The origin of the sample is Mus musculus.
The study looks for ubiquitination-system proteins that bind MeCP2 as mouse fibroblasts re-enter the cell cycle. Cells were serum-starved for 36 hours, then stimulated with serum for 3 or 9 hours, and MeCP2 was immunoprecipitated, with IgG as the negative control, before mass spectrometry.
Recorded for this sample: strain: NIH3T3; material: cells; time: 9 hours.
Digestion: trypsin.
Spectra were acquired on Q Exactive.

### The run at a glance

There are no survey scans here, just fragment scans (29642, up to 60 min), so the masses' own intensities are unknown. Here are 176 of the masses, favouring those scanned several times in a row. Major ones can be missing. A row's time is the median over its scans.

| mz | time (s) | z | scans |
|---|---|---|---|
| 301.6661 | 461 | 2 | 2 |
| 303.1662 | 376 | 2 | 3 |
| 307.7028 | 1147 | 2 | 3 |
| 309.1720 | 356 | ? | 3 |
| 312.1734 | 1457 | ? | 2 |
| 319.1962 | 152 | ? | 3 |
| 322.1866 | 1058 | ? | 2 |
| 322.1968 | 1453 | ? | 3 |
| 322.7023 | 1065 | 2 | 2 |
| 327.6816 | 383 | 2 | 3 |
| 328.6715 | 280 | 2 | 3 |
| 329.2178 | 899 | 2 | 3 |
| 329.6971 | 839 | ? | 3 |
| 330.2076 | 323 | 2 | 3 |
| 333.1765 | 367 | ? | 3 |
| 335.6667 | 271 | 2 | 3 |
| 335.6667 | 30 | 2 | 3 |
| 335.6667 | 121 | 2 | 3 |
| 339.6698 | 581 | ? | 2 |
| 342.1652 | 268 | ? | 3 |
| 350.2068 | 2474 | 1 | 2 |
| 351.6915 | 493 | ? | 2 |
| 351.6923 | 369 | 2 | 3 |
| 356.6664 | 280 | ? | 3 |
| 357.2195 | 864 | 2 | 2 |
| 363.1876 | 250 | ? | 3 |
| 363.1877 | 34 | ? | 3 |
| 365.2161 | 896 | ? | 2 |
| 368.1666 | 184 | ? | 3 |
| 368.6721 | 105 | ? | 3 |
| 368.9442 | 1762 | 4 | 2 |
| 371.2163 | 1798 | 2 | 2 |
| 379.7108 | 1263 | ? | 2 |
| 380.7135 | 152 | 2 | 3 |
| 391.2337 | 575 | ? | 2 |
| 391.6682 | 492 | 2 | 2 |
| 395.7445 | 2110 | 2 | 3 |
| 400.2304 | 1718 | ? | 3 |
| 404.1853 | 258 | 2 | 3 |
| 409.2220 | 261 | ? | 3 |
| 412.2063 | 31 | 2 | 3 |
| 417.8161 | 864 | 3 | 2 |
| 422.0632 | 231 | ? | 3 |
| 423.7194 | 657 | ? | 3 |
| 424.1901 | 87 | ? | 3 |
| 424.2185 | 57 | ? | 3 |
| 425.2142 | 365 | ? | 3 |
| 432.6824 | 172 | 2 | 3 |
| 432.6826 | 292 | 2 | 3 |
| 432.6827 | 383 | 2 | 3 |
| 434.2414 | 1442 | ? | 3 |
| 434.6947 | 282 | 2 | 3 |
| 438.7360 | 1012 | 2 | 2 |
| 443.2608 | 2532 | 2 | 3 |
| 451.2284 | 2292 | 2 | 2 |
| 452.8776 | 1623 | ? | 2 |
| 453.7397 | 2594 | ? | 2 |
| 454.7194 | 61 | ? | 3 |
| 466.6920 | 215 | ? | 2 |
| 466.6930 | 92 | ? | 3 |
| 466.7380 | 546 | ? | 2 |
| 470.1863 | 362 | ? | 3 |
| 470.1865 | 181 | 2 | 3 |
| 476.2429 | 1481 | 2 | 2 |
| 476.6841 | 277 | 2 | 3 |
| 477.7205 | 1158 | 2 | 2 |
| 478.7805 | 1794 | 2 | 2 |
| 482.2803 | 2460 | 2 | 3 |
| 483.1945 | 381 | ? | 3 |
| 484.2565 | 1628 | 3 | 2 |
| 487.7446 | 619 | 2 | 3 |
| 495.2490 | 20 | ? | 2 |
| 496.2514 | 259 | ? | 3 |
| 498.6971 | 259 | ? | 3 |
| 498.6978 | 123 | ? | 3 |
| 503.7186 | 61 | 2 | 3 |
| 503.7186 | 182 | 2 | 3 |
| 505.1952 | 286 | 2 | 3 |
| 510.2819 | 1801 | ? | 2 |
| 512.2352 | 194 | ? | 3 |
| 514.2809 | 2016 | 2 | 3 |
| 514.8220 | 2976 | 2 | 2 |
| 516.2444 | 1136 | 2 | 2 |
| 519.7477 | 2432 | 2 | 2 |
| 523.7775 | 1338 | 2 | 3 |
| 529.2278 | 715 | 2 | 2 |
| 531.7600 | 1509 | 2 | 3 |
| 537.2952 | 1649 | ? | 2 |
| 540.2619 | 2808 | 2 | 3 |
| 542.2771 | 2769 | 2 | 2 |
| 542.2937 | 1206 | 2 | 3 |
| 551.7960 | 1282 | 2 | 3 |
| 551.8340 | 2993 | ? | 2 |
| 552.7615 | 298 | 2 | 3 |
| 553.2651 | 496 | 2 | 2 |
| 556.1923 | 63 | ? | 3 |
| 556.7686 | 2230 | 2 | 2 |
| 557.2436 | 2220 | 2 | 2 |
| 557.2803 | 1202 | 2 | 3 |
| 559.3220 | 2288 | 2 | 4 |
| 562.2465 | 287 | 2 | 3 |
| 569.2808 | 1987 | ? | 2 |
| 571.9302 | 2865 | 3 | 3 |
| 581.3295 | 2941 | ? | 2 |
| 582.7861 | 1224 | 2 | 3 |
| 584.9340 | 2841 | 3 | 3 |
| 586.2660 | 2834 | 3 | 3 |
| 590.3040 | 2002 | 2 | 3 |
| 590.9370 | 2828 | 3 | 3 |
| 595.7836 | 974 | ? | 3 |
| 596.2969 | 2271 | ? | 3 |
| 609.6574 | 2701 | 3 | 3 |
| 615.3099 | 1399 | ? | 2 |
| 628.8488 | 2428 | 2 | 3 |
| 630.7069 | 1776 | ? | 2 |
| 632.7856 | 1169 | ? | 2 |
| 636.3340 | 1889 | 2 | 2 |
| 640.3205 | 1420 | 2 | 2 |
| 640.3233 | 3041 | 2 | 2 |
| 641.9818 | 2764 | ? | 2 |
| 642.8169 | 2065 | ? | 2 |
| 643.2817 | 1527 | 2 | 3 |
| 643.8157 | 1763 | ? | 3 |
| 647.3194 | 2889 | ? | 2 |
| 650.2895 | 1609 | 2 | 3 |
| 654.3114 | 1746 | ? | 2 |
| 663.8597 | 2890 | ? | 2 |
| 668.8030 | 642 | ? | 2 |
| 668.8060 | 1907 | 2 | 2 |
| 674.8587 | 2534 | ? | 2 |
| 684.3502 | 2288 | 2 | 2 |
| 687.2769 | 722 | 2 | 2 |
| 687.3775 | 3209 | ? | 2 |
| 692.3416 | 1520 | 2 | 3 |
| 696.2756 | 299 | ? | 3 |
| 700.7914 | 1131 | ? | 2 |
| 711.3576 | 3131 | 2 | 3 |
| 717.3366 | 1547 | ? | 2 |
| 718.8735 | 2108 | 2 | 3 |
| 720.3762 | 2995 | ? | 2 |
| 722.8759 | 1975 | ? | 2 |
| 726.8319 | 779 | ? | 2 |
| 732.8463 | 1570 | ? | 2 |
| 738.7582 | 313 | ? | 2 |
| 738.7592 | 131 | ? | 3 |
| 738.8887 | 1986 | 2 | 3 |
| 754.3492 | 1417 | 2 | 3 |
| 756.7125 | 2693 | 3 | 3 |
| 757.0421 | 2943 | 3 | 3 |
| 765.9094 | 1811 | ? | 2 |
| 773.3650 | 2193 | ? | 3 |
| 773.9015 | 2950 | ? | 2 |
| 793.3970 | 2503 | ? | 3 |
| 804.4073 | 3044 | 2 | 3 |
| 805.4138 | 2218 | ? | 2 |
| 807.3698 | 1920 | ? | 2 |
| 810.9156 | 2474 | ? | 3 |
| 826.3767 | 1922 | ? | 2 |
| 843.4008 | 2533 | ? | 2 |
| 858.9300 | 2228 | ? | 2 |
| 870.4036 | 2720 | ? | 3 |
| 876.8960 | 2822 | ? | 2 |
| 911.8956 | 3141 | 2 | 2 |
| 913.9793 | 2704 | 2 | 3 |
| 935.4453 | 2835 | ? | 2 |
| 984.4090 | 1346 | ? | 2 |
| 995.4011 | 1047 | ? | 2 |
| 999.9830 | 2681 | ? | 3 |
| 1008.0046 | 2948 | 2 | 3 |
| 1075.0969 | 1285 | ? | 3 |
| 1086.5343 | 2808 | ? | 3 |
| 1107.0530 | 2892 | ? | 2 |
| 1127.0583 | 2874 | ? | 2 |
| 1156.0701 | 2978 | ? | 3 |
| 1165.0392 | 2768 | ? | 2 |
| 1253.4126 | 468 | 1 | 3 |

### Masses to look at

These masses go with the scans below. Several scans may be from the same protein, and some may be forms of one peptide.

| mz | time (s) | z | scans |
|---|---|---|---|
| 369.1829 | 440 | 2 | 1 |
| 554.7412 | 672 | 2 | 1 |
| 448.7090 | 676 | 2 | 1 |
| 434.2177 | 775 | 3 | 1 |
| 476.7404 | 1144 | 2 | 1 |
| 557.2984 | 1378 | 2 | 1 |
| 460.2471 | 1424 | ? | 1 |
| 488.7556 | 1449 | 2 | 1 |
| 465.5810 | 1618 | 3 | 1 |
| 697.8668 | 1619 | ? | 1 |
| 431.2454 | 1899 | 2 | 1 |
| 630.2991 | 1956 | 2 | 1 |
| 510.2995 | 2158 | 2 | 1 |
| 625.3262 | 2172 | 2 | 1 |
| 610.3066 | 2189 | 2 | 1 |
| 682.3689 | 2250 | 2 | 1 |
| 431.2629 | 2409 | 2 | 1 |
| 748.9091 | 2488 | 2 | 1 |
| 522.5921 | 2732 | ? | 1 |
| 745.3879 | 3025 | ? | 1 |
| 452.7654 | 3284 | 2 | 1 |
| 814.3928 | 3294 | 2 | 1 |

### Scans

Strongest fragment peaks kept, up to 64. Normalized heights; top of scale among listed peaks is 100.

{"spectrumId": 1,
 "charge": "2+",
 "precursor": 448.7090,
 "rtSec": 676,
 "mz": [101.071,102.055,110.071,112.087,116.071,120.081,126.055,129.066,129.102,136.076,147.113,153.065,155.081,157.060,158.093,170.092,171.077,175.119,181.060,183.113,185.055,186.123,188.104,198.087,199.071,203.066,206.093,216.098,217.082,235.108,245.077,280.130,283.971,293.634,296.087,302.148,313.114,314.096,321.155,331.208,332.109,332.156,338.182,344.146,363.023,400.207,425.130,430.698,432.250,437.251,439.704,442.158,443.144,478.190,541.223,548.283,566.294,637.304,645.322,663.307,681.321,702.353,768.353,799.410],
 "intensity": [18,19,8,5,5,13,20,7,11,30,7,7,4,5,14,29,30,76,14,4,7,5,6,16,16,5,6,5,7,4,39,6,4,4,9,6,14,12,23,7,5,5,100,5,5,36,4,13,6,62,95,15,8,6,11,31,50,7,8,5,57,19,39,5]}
Peak annotations: 175.119 y1 +R, 338.182 y2 +Y, 437.251 y3 +V, 566.294 y4 +E, 681.321 y5 +D, 768.353 y6 +S, 216.098 b2 +QS, 158.093 y1-NH3, 321.155 y2-NH3, 548.283 y4-H2O, 663.307 y5-H2O, 332.156 y5-H2O++, 198.087 b2-H2O, 199.071 b2-NH3, 313.114 b3-H2O, 314.096 b3-NH3, 442.158 b4-H2O, 443.144 b4-NH3, 541.223 b5-H2O, 101.071 a1, 188.104 a2, 439.704 prec-H2O++, 185.055 internal-SD-H2O, 203.066 internal-SD, 217.082 internal-DE-CO, 245.077 internal-DE, 332.109 internal-SDE, 344.146 internal-DEV, 102.055 E immonium, 112.087 R-NH3 immonium, 136.076 Y immonium
Top candidate: QSDEVYR [near certain, 99%]
From: Pre-mRNA-processing factor 39 (Prpf39, Q8K2Z2)

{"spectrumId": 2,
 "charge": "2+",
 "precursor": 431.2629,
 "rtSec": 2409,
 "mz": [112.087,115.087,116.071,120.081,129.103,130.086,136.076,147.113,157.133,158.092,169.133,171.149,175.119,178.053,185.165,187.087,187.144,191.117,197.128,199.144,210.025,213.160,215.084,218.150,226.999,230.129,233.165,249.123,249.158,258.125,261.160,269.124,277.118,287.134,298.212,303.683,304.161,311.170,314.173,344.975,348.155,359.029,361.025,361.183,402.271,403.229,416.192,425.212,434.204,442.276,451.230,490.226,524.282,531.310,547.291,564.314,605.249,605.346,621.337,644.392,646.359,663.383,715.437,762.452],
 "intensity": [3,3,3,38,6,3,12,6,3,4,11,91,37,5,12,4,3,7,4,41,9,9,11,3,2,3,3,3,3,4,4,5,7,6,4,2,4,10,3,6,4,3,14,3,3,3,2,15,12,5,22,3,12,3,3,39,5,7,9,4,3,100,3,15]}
Peak annotations: 175.119 y1 +R, 304.161 y2 +E, 451.230 y3 +F, 564.314 y4 +L, 663.383 y5 +V, 762.452 y6 +V, 199.144 b2 +VV, 298.212 b3 +V, 158.092 y1-NH3, 287.134 y2-NH3, 434.204 y3-NH3, 547.291 y4-NH3, 646.359 y5-NH3, 171.149 a2, 185.165 internal-VL-CO, 213.160 internal-VL, 233.165 internal-LF-CO, 249.123 internal-FE-CO, 261.160 internal-LF, 277.118 internal-FE, 112.087 R-NH3 immonium, 120.081 F immonium
Top candidate: VVVLFER [near certain, 99%]
From: Pre-mRNA-processing factor 39 (Prpf39, Q8K2Z2)

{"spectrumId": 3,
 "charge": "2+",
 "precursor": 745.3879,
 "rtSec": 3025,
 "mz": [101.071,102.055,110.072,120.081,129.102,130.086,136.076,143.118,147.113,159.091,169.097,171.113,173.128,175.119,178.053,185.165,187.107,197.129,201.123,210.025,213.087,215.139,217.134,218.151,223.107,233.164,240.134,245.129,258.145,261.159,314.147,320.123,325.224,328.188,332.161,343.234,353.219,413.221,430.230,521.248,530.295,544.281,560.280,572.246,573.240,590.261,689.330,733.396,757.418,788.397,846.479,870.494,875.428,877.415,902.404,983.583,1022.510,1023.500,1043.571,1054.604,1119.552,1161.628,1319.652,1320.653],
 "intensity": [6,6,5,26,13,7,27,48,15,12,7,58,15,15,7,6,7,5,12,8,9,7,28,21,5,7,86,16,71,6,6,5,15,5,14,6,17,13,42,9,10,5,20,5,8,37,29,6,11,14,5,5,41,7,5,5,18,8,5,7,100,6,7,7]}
Peak annotations: 147.113 y1 +K, 218.151 y2 +A, 430.230 y4 +PD, 590.261 y5 +C(cam), 689.330 y6 +V, 788.397 y7 +V, 875.428 y8 +S, 1119.552 y10 +PF, 560.280 y10++, 171.113 b2 +AV, 258.145 b3 +S, 129.102 y1-H2O, 130.086 y1-NH3, 201.123 y2-NH3, 572.246 y5-H2O, 573.240 y5-NH3, 240.134 b3-H2O, 353.219 b4-H2O, 143.118 a2, 169.097 internal-VS-H2O, 187.107 internal-VS, 213.087 internal-PD, 217.134 internal-PF-CO, 245.129 internal-PF, 332.161 internal-PFS, 530.295 internal-PFSVV, 120.081 F immonium
Top candidate: AVSLPFSVVC(cam)PDAK [near certain, 99%]
From: Progranulin (Grn, P28798)

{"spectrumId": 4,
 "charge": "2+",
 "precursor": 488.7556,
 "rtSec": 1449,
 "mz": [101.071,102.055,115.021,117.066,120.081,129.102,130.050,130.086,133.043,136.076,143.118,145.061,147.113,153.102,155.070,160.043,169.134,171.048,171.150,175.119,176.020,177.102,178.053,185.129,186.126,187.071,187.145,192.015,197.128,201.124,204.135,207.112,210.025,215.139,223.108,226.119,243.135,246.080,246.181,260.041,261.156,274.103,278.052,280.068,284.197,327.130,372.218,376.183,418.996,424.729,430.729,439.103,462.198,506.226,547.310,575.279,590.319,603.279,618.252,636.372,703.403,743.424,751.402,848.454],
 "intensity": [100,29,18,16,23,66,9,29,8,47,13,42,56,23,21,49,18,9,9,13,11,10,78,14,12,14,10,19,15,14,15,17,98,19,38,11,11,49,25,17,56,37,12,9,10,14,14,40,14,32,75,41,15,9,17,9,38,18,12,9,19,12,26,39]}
Peak annotations: 147.113 y1 +K, 246.181 y2 +V, 636.372 y5 +NYI, 751.402 y6 +D, 848.454 y7 +P, 424.729 y7++, 226.119 b2 +(cam)-AP, 618.252 b5 +DNY, 129.102 y1-H2O, 130.086 y1-NH3, 101.071 a1, 327.130 internal-PDN, 506.226 internal-DNYI, 603.279 internal-PDNYI, 136.076 Y immonium
Top candidate: (cam)-APDNYIVK [very likely, 85%] or other [long shot, 15%]
From: ATP-dependent RNA helicase DDX1 (Ddx1, Q91VR5)

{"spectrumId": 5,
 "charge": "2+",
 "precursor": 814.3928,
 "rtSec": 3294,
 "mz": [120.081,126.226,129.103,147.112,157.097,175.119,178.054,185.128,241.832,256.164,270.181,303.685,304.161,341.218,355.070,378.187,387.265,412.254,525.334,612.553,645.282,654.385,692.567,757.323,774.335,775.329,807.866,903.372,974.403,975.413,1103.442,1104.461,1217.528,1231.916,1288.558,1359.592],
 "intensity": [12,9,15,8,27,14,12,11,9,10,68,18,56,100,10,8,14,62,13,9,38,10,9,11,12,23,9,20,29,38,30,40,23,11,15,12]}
Peak annotations: 175.119 y1 +R, 304.161 y2 +E, 645.282 y5 +PED, 774.335 y6 +E, 903.372 y7 +E, 974.403 y8 +A, 1103.442 y9 +E, 157.097 b1 +(carb)-L, 270.181 b2 +L, 341.218 b3 +A, 412.254 b4 +A, 525.334 b5 +L, 654.385 b6 +E, 129.103 a1, 185.128 internal-LA, 256.164 internal-LAA
Top candidate: (carb)-LLAALEAEEPEDER [very likely, 90%]
From: Heterogeneous nuclear ribonucleoprotein U-like protein 1 (Hnrnpul1, Q8VDM6)

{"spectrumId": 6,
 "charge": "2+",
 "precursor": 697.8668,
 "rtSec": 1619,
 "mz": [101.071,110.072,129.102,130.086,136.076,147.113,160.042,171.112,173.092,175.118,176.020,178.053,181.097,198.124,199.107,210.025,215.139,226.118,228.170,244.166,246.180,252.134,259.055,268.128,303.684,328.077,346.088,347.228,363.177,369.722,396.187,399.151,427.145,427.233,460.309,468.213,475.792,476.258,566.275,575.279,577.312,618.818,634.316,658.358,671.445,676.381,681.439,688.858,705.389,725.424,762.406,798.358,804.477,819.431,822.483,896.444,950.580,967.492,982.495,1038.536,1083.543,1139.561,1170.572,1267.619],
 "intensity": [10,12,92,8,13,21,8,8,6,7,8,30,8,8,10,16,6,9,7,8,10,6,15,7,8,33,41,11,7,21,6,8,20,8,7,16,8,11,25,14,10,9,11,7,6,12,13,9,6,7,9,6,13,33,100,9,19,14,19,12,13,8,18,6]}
Peak annotations: 147.113 y1 +K, 246.180 y2 +V, 347.228 y3 +T, 460.309 y4 +L, 725.424 y7 +GAH, 822.483 y8 +P, 798.358 b8, 468.213 b9++ +H, 575.279 b11++ +LT, 129.102 y1-H2O, 130.086 y1-NH3, 228.170 y2-H2O, 804.477 y8-H2O, 566.275 b11-H2O++, 688.858 prec-H2O++, 226.118 internal-PGA, 363.177 internal-PGAH, 476.258 internal-PGAHL, 577.312 internal-PGAHLT, 101.071 Q immonium, 110.072 H immonium
Top candidate: EDSQIPGAHLTVK [near certain, 99%]
From: a variant or close relative of Heterogeneous nuclear ribonucleoprotein A1 (Hnrnpa1, P49312)

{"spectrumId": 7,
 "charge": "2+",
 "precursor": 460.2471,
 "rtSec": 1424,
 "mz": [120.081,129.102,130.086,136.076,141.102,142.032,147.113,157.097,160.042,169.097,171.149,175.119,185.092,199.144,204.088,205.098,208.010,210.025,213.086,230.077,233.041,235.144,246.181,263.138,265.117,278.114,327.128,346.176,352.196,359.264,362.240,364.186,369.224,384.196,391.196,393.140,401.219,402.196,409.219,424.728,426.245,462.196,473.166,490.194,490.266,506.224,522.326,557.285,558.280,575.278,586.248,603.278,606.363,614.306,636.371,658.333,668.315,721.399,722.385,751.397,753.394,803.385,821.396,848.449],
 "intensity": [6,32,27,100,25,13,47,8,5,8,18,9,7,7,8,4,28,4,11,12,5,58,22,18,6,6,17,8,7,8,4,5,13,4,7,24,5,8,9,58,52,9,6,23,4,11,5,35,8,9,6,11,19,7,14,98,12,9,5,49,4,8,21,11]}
Compared with scan 4, this peptide measures about 57.02 Da lighter. Shared peaks include that scan's y1, y2, y5, y6, y7 and y7++. Moved by the same mass: scan 4's b2 to 169.097.
Peak annotations: 147.113 y1 +K, 246.181 y2 +V, 359.264 y3 +I, 522.326 y4 +Y, 636.371 y5 +N, 751.397 y6 +D, 848.449 y7 +P, 424.728 y7++, 169.097 b2 +AP, 129.102 y1-H2O, 130.086 y1-NH3, 141.102 a2, 327.128 internal-PDN, 391.196 internal-NYI, 393.140 internal-DNY, 490.194 internal-PDNY, 490.266 internal-NYIV, 506.224 internal-DNYI, 603.278 internal-PDNYI, 136.076 Y immonium
Top candidate: APDNYIVK [near certain, 99%]
From: ATP-dependent RNA helicase DDX1 (Ddx1, Q91VR5)
Likely also present: VYTMGPPR, 2+, precursor 460.74. Ions: 175.119 y1, 263.138 b2, 364.186 b3, 369.224 y3, 426.245 y4, 557.285 y5, 658.333 y6, 821.396 y7

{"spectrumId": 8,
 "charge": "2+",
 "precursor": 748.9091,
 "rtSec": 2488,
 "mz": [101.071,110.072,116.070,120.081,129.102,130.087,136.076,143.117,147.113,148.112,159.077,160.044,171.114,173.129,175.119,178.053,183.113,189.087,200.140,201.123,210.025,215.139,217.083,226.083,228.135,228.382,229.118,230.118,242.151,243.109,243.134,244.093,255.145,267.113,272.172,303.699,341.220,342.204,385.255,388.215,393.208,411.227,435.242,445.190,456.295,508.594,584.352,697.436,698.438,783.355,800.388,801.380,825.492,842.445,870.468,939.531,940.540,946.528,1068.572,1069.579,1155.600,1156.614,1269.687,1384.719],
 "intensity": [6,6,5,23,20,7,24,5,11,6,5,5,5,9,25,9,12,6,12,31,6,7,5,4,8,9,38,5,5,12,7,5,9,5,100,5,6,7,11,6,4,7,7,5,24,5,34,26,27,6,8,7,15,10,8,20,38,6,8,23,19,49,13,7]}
Peak annotations: 175.119 y1 +R, 272.172 y2 +P, 385.255 y3 +I, 456.295 y4 +A, 584.352 y5 +Q, 697.436 y6 +I, 825.492 y7 +Q, 939.531 y8 +N, 1068.572 y9 +E, 1155.600 y10 +S, 229.118 b2 +LD, 342.204 b3 +L, 800.388 b7, 255.145 y2-NH3, 411.227 b4-H2O, 783.355 b7-NH3, 201.123 a2, 189.087 internal-SE-CO, 217.083 internal-SE, 226.083 internal-EN-H2O, 242.151 internal-QI, 243.109 internal-NQ, 244.093 internal-EN, 445.190 internal-DLSE, 101.071 Q immonium
Top candidate: LDLSENQIQAIPR [near certain, 99%]
From: Slit homolog 2 protein (Slit2, Q9R1B9)

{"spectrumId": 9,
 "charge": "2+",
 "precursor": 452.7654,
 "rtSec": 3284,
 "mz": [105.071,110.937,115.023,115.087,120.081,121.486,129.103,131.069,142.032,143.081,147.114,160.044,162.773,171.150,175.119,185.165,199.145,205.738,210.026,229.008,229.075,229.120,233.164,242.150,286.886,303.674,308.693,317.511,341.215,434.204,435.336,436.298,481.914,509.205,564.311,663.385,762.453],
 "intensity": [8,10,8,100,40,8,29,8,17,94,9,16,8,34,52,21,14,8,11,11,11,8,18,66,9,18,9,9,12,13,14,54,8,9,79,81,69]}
Compared with scan 2, this peptide measures about 43.00 Da heavier. The peaks in common include scan 2's y1, y4, y5 and y6. Shifted by that mass: scan 2's b2 to 242.150, b3 to 341.215.
Peak annotations: 175.119 y1 +R, 564.311 y4 +LFE, 663.385 y5 +V, 762.453 y6 +V, 143.081 b1 +(carb)-V, 242.150 b2 +V, 341.215 b3 +V, 434.204 y3-NH3, 436.298 b4-H2O, 115.087 a1, 171.150 internal-VV-CO, 199.145 internal-VV, 120.081 F immonium
Top candidate: (carb)-VVVLFER [very likely, 90%]
From: Pre-mRNA-processing factor 39 (Prpf39, Q8K2Z2)

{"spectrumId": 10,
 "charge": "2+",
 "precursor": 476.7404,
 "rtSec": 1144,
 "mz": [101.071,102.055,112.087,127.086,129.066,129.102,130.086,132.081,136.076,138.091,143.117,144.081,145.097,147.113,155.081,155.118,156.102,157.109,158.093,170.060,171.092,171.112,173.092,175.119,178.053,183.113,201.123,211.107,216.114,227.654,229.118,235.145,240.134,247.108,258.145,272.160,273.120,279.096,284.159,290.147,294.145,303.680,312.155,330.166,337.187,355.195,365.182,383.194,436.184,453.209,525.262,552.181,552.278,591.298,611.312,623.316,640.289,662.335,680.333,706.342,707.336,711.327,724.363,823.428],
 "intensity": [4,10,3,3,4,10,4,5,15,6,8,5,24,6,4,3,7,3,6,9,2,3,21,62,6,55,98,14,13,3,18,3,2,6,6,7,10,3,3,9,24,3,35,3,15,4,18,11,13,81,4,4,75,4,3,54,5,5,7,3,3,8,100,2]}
Peak annotations: 175.119 y1 +R, 290.147 y2 +D, 453.209 y3 +Y, 552.278 y4 +V, 623.316 y5 +A, 724.363 y6 +T, 823.428 y7 +V, 229.118 b2 +EV, 330.166 b3 +T, 157.109 y1-H2O, 158.093 y1-NH3, 273.120 y2-NH3, 436.184 y3-NH3, 707.336 y6-NH3, 211.107 b2-H2O, 383.194 b4-H2O, 102.055 a1, 201.123 a2, 143.117 internal-AV-CO, 145.097 internal-TA-CO, 155.081 internal-TA-H2O, 171.112 internal-AV, 173.092 internal-TA, 272.160 internal-VTA, 279.096 internal-YD, 112.087 R-NH3 immonium, 136.076 Y immonium
Top candidate: EVTAVYDR [near certain, 99%]
From: Pre-mRNA-processing factor 39 (Prpf39, Q8K2Z2)

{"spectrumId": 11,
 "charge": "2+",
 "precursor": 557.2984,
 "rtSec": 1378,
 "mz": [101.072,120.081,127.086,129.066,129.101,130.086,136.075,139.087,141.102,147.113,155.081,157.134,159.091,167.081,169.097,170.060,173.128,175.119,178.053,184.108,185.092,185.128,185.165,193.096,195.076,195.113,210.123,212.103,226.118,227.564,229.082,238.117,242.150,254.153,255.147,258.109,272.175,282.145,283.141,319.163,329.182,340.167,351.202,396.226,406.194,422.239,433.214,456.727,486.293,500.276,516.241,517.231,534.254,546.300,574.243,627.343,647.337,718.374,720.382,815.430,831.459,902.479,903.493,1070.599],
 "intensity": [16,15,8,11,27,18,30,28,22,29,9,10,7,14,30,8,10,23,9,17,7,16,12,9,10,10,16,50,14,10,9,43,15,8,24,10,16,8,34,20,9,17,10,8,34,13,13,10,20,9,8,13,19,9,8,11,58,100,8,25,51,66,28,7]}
Peak annotations: 147.113 y1 +K, 319.163 y3 +GD, 406.194 y4 +S, 534.254 y5 +Q, 647.337 y6 +I, 718.374 y7 +A, 831.459 y8 +L, 500.276 y10++ +PA, 212.103 b2 +(cam)-GP, 283.141 b3 +A, 396.226 b4 +L, 129.101 y1-H2O, 130.086 y1-NH3, 516.241 y5-H2O, 517.231 y5-NH3, 184.108 a2, 255.147 a3, 141.102 internal-PA-CO, 157.134 internal-AL-CO, 169.097 internal-PA, 185.128 internal-AL, 242.150 internal-IQ, 329.182 internal-IQS, 101.072 Q immonium
Top candidate: (cam)-GPALAIQSGDK [very likely, 85%] or other [long shot, 15%]
From: RNA-binding protein 14 (Rbm14, Q8C2Q3)

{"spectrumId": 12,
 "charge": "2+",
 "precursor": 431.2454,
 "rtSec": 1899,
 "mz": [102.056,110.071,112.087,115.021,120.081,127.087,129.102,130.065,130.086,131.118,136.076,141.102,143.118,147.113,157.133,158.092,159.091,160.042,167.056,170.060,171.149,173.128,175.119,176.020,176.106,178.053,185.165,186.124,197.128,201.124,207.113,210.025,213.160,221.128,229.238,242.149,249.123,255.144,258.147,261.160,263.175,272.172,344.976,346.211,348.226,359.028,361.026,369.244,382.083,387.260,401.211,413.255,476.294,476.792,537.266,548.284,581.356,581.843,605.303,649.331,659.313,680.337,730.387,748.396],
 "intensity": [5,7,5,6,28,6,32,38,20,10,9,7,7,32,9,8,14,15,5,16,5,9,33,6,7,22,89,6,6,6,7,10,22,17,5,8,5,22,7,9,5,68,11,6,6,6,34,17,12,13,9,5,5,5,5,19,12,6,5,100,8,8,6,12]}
Peak annotations: 175.119 y1 +R, 272.172 y2 +P, 401.211 y3 +E, 548.284 y4 +F, 649.331 y5 +T, 748.396 y6 +V, 213.160 b2 +LV, 158.092 y1-NH3, 255.144 y2-NH3, 730.387 y6-H2O, 185.165 a2, 173.128 internal-VT-CO, 201.124 internal-VT, 221.128 internal-TF-CO, 249.123 internal-TF, 102.056 E immonium, 112.087 R-NH3 immonium, 120.081 F immonium
Top candidate: LVTFEPR [near certain, 99%]
From: DNA-binding protein SMUBP-2 (Ighmbp2, P40694)

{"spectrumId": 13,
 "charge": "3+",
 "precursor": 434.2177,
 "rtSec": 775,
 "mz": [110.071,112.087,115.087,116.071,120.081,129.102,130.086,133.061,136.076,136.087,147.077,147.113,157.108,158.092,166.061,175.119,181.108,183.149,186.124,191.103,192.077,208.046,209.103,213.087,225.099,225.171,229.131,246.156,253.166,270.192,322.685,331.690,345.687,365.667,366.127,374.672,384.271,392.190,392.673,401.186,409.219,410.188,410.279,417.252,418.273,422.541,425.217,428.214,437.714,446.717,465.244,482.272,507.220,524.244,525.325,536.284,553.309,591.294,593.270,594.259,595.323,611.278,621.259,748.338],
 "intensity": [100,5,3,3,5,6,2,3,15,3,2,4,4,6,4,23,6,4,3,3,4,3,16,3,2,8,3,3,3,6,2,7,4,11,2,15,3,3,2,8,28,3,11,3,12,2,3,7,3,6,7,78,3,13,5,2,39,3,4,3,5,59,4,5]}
Peak annotations: 175.119 y1 +R, 246.156 y2 +A, 409.219 y3 +Y, 524.244 y4 +D, 611.278 y5 +S, 748.338 y6 +H, 374.672 y6++, 410.188 y7++ +A, 270.192 b2 +RL, 482.272 b4 +PD, 553.309 b5 +A, 345.687 b6++ +H, 446.717 b8++ +SD, 157.108 y1-H2O, 158.092 y1-NH3, 229.131 y2-NH3, 392.190 y3-NH3, 507.220 y4-NH3, 593.270 y5-H2O, 365.667 y6-H2O++, 401.186 y7-H2O++, 253.166 b2-NH3, 465.244 b4-NH3, 536.284 b5-NH3, 437.714 b8-H2O++, 428.214 prec-H2O+++, 181.108 internal-AH-CO, 209.103 internal-AH, 213.087 internal-PD, 225.099 internal-HS, 366.127 internal-SDY, 110.071 H immonium, 112.087 R-NH3 immonium, 136.076 Y immonium
Top candidate: RLPDAHSDYAR [near certain, 99%]
From: RNA-binding protein 14 (Rbm14, Q8C2Q3)

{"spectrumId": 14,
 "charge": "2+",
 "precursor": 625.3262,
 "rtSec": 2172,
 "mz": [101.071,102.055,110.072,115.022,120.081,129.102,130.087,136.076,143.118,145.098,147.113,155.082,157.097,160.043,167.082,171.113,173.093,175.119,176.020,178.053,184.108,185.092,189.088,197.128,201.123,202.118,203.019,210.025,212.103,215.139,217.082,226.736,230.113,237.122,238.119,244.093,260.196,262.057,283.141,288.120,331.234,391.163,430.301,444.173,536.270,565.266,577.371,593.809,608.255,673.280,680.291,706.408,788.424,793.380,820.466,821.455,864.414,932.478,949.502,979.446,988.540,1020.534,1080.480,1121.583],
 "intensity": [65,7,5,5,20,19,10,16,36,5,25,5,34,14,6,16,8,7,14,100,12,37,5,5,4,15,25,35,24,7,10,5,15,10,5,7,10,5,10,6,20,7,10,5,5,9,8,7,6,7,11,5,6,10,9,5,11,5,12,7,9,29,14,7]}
Peak annotations: 147.113 y1 +K, 260.196 y2 +L, 331.234 y3 +A, 430.301 y4 +V, 577.371 y5 +F, 706.408 y6 +E, 820.466 y7 +N, 949.502 y8 +E, 1020.534 y9 +A, 1121.583 y10 +T, 230.113 b2 +(cam)-AT, 673.280 b6, 129.102 y1-H2O, 130.087 y1-NH3, 932.478 y8-NH3, 212.103 b2-H2O, 283.141 b3-H2O, 101.071 a1, 202.118 a2, 391.163 internal-NEF, 444.173 internal-AENE, 102.055 E immonium, 120.081 F immonium
Top candidate: (cam)-ATAENEFVALK [very likely, 85%] or other [long shot, 15%]

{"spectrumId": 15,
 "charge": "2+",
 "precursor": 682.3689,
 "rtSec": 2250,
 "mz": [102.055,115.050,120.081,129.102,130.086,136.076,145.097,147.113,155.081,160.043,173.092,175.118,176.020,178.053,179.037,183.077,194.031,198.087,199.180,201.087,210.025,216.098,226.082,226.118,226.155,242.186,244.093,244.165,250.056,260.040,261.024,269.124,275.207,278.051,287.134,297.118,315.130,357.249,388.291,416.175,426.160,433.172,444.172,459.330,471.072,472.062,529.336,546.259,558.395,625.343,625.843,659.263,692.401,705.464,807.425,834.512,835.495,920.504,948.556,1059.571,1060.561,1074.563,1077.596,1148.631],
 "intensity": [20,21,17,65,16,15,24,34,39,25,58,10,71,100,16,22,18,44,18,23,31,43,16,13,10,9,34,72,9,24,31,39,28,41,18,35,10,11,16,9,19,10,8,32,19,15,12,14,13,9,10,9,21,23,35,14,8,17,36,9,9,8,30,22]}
Peak annotations: 147.113 y1 +K, 275.207 y2 +K, 388.291 y3 +L, 459.330 y4 +A, 558.395 y5 +V, 705.464 y6 +F, 834.512 y7 +E, 948.556 y8 +N, 1077.596 y9 +E, 1148.631 y10 +A, 625.343 y11++ +T, 115.050 b1 +(carb)-A, 216.098 b2 +T, 287.134 b3 +A, 416.175 b4 +E, 659.263 b6 +NE, 129.102 y1-H2O, 130.086 y1-NH3, 1059.571 y9-H2O, 1060.561 y9-NH3, 198.087 b2-H2O, 269.124 b3-H2O, 297.118 internal-AEN-H2O, 315.130 internal-AEN, 444.172 internal-AENE, 102.055 E immonium, 120.081 F immonium, 625.843 y11++ M+1
Top candidate: (carb)-ATAENEFVALKK [very likely, 90%]

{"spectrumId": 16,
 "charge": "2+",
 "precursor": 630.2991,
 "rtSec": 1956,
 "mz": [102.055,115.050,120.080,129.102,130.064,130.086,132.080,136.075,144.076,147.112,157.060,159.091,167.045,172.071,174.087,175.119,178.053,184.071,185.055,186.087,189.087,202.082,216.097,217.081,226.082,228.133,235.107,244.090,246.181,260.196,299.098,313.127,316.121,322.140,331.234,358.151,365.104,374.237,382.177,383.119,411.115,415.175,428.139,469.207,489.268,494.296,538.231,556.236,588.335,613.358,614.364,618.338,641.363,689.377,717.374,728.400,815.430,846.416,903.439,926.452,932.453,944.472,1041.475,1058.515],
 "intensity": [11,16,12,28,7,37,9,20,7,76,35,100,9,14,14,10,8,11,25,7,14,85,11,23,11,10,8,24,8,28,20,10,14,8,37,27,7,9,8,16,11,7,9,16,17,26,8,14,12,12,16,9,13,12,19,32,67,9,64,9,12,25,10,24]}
Peak annotations: 147.112 y1 +K, 260.196 y2 +I, 331.234 y3 +A, 494.296 y4 +Y, 641.363 y5 +F, 728.400 y6 +S, 815.430 y7 +S, 944.472 y8 +E, 1058.515 y9 +N, 202.082 b2 +SN, 316.121 b3 +N, 129.102 y1-H2O, 130.086 y1-NH3, 926.452 y8-H2O, 184.071 b2-H2O, 185.055 b2-NH3, 299.098 b3-NH3, 428.139 b4-NH3, 174.087 a2, 189.087 internal-ES-CO, 216.097 internal-NE-CO, 217.081 internal-ES, 226.082 internal-NE-H2O, 235.107 internal-SF, 244.090 internal-NE, 322.140 internal-SSF, 382.177 internal-FYA, 469.207 internal-SFYA, 102.055 E immonium, 120.080 F immonium, 136.075 Y immonium
Top candidate: SNNESSFYAIK [near certain, 99%]
From: Pre-mRNA-processing factor 39 (Prpf39, Q8K2Z2)

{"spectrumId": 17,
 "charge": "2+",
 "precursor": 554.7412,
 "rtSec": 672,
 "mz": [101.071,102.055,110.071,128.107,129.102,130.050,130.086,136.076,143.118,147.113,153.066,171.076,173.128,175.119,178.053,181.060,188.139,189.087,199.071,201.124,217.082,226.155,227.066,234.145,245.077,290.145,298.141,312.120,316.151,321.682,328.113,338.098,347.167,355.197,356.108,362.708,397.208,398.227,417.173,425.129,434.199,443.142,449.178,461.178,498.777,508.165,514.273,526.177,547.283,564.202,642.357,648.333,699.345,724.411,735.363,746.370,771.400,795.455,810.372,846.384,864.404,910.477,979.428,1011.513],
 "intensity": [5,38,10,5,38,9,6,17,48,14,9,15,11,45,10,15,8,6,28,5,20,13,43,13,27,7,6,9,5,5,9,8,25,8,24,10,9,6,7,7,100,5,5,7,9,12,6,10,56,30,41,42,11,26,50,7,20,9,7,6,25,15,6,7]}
Peak annotations: 175.119 y1 +R, 290.145 y2 +D, 347.167 y3 +G, 434.199 y4 +S, 547.283 y5 +I, 648.333 y6 +T, 735.363 y7 +S, 864.404 y8 +E, 979.428 y9 +D, 245.077 b2 +ED, 417.173 y4-NH3, 227.066 b2-H2O, 356.108 b3-H2O, 443.142 b4-H2O, 102.055 a1, 217.082 a2, 171.076 internal-ST-H2O, 173.128 internal-IS-CO, 189.087 internal-ST, 201.124 internal-IS
Top candidate: EDESTISGDR [near certain, 99%]
From: Myosin phosphatase Rho-interacting protein (Mprip, P97434)

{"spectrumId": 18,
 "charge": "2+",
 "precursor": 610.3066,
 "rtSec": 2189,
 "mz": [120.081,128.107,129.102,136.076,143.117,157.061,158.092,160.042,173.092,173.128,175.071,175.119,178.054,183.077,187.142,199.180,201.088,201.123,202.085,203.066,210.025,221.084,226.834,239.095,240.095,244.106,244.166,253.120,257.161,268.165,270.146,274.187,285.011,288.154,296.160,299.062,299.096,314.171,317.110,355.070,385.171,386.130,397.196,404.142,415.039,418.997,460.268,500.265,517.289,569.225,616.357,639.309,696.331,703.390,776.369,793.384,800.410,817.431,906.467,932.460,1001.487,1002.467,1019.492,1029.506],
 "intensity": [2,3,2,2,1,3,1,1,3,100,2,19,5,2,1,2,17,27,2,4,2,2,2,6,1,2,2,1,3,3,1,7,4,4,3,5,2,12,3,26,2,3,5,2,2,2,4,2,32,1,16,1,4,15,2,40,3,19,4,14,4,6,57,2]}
Peak annotations: no ion series assigned
Top candidate: no peptide assigned
Seems to contain ions of: EAIIPGSVYDR, 2+, precursor 610.32. Ions: 175.119 y1, 201.088 b2, 314.171 b3, 639.309 y5, 696.331 y6, 793.384 y7, 906.467 y8

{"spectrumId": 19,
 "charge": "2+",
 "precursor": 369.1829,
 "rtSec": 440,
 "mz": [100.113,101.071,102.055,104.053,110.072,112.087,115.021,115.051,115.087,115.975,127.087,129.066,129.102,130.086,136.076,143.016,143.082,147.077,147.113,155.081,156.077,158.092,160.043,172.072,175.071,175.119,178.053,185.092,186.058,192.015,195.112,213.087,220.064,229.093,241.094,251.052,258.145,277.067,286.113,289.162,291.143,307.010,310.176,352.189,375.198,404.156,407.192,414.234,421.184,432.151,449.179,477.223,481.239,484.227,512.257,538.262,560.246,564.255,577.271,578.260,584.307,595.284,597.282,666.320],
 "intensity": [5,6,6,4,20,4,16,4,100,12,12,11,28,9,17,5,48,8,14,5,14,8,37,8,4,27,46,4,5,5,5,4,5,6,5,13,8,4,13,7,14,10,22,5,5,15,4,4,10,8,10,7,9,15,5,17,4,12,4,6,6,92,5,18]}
Peak annotations: 147.113 y1 +K, 310.176 y2 +Y, 481.239 y4 +GN, 538.262 y5 +G, 595.284 y6 +G, 666.320 y7 +A, 143.082 b2 +AA, 129.102 y1-H2O, 130.086 y1-NH3, 407.192 y3-NH3, 578.260 y6-NH3, 115.087 a2, 101.071 internal-AG-CO, 115.051 internal-GG, 129.066 internal-AG, 172.072 internal-GN, 229.093 internal-GGN, 286.113 internal-GGGN, 136.076 Y immonium
Top candidate: AAGGGNYK [near certain, 99%]
From: ATP-dependent RNA helicase DDX1 (Ddx1, Q91VR5)

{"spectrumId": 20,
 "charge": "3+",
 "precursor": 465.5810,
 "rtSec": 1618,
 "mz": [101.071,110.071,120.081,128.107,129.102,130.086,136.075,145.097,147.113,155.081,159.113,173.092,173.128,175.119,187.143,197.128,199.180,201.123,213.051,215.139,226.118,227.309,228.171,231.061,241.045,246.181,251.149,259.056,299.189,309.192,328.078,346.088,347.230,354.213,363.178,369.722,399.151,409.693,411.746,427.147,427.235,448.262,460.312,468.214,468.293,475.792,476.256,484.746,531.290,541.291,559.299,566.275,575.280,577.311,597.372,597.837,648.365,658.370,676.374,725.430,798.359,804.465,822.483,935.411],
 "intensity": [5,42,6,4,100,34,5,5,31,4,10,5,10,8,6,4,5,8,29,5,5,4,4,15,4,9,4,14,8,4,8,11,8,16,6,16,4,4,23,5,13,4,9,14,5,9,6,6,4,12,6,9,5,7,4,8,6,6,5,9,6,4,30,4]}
Same neutral mass as scan 6, in a different charge state and at about the same time. Recurring here: scan 6's b9++, b11++, y1, y2, y3, y4, y7 and y8.
Peak annotations: 147.113 y1 +K, 246.181 y2 +V, 347.230 y3 +T, 460.312 y4 +L, 597.372 y5 +H, 299.189 y5++, 725.430 y7 +GA, 822.483 y8 +P, 411.746 y8++, 798.359 b8, 468.214 b9++ +H, 575.280 b11++ +LT, 129.102 y1-H2O, 130.086 y1-NH3, 228.171 y2-H2O, 354.213 y7-H2O++, 804.465 y8-H2O, 566.275 b11-H2O++, 226.118 internal-PGA, 363.178 internal-PGAH, 577.311 internal-PGAHLT, 101.071 Q immonium, 110.071 H immonium
Top candidate: EDSQIPGAHLTVK [near certain, 99%]
From: a variant or close relative of Heterogeneous nuclear ribonucleoprotein A1 (Hnrnpa1, P49312)

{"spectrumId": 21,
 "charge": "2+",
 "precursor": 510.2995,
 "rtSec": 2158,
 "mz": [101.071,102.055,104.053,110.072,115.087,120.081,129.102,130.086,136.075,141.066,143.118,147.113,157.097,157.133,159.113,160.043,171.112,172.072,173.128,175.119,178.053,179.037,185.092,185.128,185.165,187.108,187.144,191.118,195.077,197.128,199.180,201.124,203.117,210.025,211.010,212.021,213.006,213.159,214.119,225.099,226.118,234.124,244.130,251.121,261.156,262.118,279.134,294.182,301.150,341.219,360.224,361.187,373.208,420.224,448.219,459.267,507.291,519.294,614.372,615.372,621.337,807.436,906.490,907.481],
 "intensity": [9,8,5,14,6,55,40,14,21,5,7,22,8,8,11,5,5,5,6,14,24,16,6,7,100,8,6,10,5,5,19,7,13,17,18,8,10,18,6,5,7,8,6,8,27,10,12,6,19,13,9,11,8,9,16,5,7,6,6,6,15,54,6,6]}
Peak annotations: 147.113 y1 +K, 261.156 y2 +N, 360.224 y3 +V, 507.291 y4 +F, 621.337 y5 +N, 807.436 y7 +SV, 213.159 b2 +LV, 129.102 y1-H2O, 130.086 y1-NH3, 244.130 y2-NH3, 185.165 a2, 301.150 internal-SVN, 361.187 internal-VNF, 448.219 internal-SVNF, 120.081 F immonium
Top candidate: LVSVNFVNK [near certain, 99%]
From: Slit homolog 2 protein (Slit2, Q9R1B9)

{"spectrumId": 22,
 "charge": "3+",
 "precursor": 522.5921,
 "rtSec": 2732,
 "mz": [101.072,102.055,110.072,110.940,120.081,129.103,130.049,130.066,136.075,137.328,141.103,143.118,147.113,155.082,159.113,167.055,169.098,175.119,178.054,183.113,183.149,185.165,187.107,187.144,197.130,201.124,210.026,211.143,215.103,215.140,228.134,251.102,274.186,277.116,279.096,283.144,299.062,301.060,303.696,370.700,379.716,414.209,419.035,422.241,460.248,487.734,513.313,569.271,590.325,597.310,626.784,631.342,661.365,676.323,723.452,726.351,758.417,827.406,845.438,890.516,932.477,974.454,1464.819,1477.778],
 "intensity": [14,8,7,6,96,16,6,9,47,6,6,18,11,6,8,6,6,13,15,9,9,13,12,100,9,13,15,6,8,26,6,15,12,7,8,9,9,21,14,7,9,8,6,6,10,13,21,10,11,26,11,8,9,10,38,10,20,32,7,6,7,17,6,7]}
Peak annotations: 175.119 y1 +R, 274.186 y2 +V, 460.248 y4 +GE, 597.310 y5 +H, 726.351 y6 +E, 827.406 y7 +T, 414.209 y7++, 974.454 y8 +F, 487.734 y8++, 569.271 y9++ +Y, 626.784 y10++ +D, 676.323 y11++ +V, 215.140 b2 +TL, 197.130 b2-H2O, 187.144 a2, 187.107 internal-VD-CO, 215.103 internal-VD, 251.102 internal-DY-CO, 279.096 internal-DY, 102.055 E immonium, 110.072 H immonium, 120.081 F immonium, 136.075 Y immonium
Top candidate: TLVDYFTEHGEVR [near certain, 99%]
From: DNA-binding protein SMUBP-2 (Ighmbp2, P40694)

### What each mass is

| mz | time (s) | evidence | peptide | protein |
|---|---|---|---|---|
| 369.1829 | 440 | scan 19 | AAGGGNYK | Ddx1 |
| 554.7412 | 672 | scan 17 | EDESTISGDR | Mprip |
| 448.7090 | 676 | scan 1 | QSDEVYR | Prpf39 |
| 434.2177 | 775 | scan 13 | RLPDAHSDYAR | Rbm14 |
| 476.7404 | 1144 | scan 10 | EVTAVYDR | Prpf39 |
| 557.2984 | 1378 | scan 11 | (cam)-GPALAIQSGDK | Rbm14 |
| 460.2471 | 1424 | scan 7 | APDNYIVK | Ddx1 |
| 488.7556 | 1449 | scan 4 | (cam)-APDNYIVK | Ddx1 |
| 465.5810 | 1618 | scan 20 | EDSQIPGAHLTVK | a variant or close relative of Hnrnpa1 |
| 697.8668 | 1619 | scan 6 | EDSQIPGAHLTVK | a variant or close relative of Hnrnpa1 |
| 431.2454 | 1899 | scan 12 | LVTFEPR | Ighmbp2 |
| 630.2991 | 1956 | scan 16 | SNNESSFYAIK | Prpf39 |
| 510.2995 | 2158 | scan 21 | LVSVNFVNK | Slit2 |
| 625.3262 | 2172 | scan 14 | (cam)-ATAENEFVALK | - |
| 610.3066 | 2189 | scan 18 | not assigned | - |
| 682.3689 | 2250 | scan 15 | (carb)-ATAENEFVALKK | - |
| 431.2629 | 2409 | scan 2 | VVVLFER | Prpf39 |
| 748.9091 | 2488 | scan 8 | LDLSENQIQAIPR | Slit2 |
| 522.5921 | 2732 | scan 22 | TLVDYFTEHGEVR | Ighmbp2 |
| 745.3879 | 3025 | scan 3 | AVSLPFSVVC(cam)PDAK | Grn |
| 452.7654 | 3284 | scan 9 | (carb)-VVVLFER | Prpf39 |
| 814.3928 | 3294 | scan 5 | (carb)-LLAALEAEEPEDER | Hnrnpul1 |

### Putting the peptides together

- Scans 1, 2, 9, 10 and 16: 4 peptides of Pre-mRNA-processing factor 39 (Prpf39, Q8K2Z2). These scans cover residues 145-151, 222-229, 370-376 and 485-495 of its 665 residues.
- Scans 4, 7 and 19: 2 peptides of ATP-dependent RNA helicase DDX1 (Ddx1, Q91VR5). These scans cover residues 261-268 and 695-702 of its 740 residues.
- Scans 8 and 21: 2 peptides of Slit homolog 2 protein (Slit2, Q9R1B9). These scans cover residues 132-144 and 1151-1159 of its 1521 residues.
- Scans 11 and 13: 2 peptides of RNA-binding protein 14 (Rbm14, Q8C2Q3). These scans cover residues 154-164 and 637-647 of its 669 residues.
- Scans 12 and 22: 2 peptides of DNA-binding protein SMUBP-2 (Ighmbp2, P40694). These scans cover residues 64-70 and 624-636 of its 993 residues.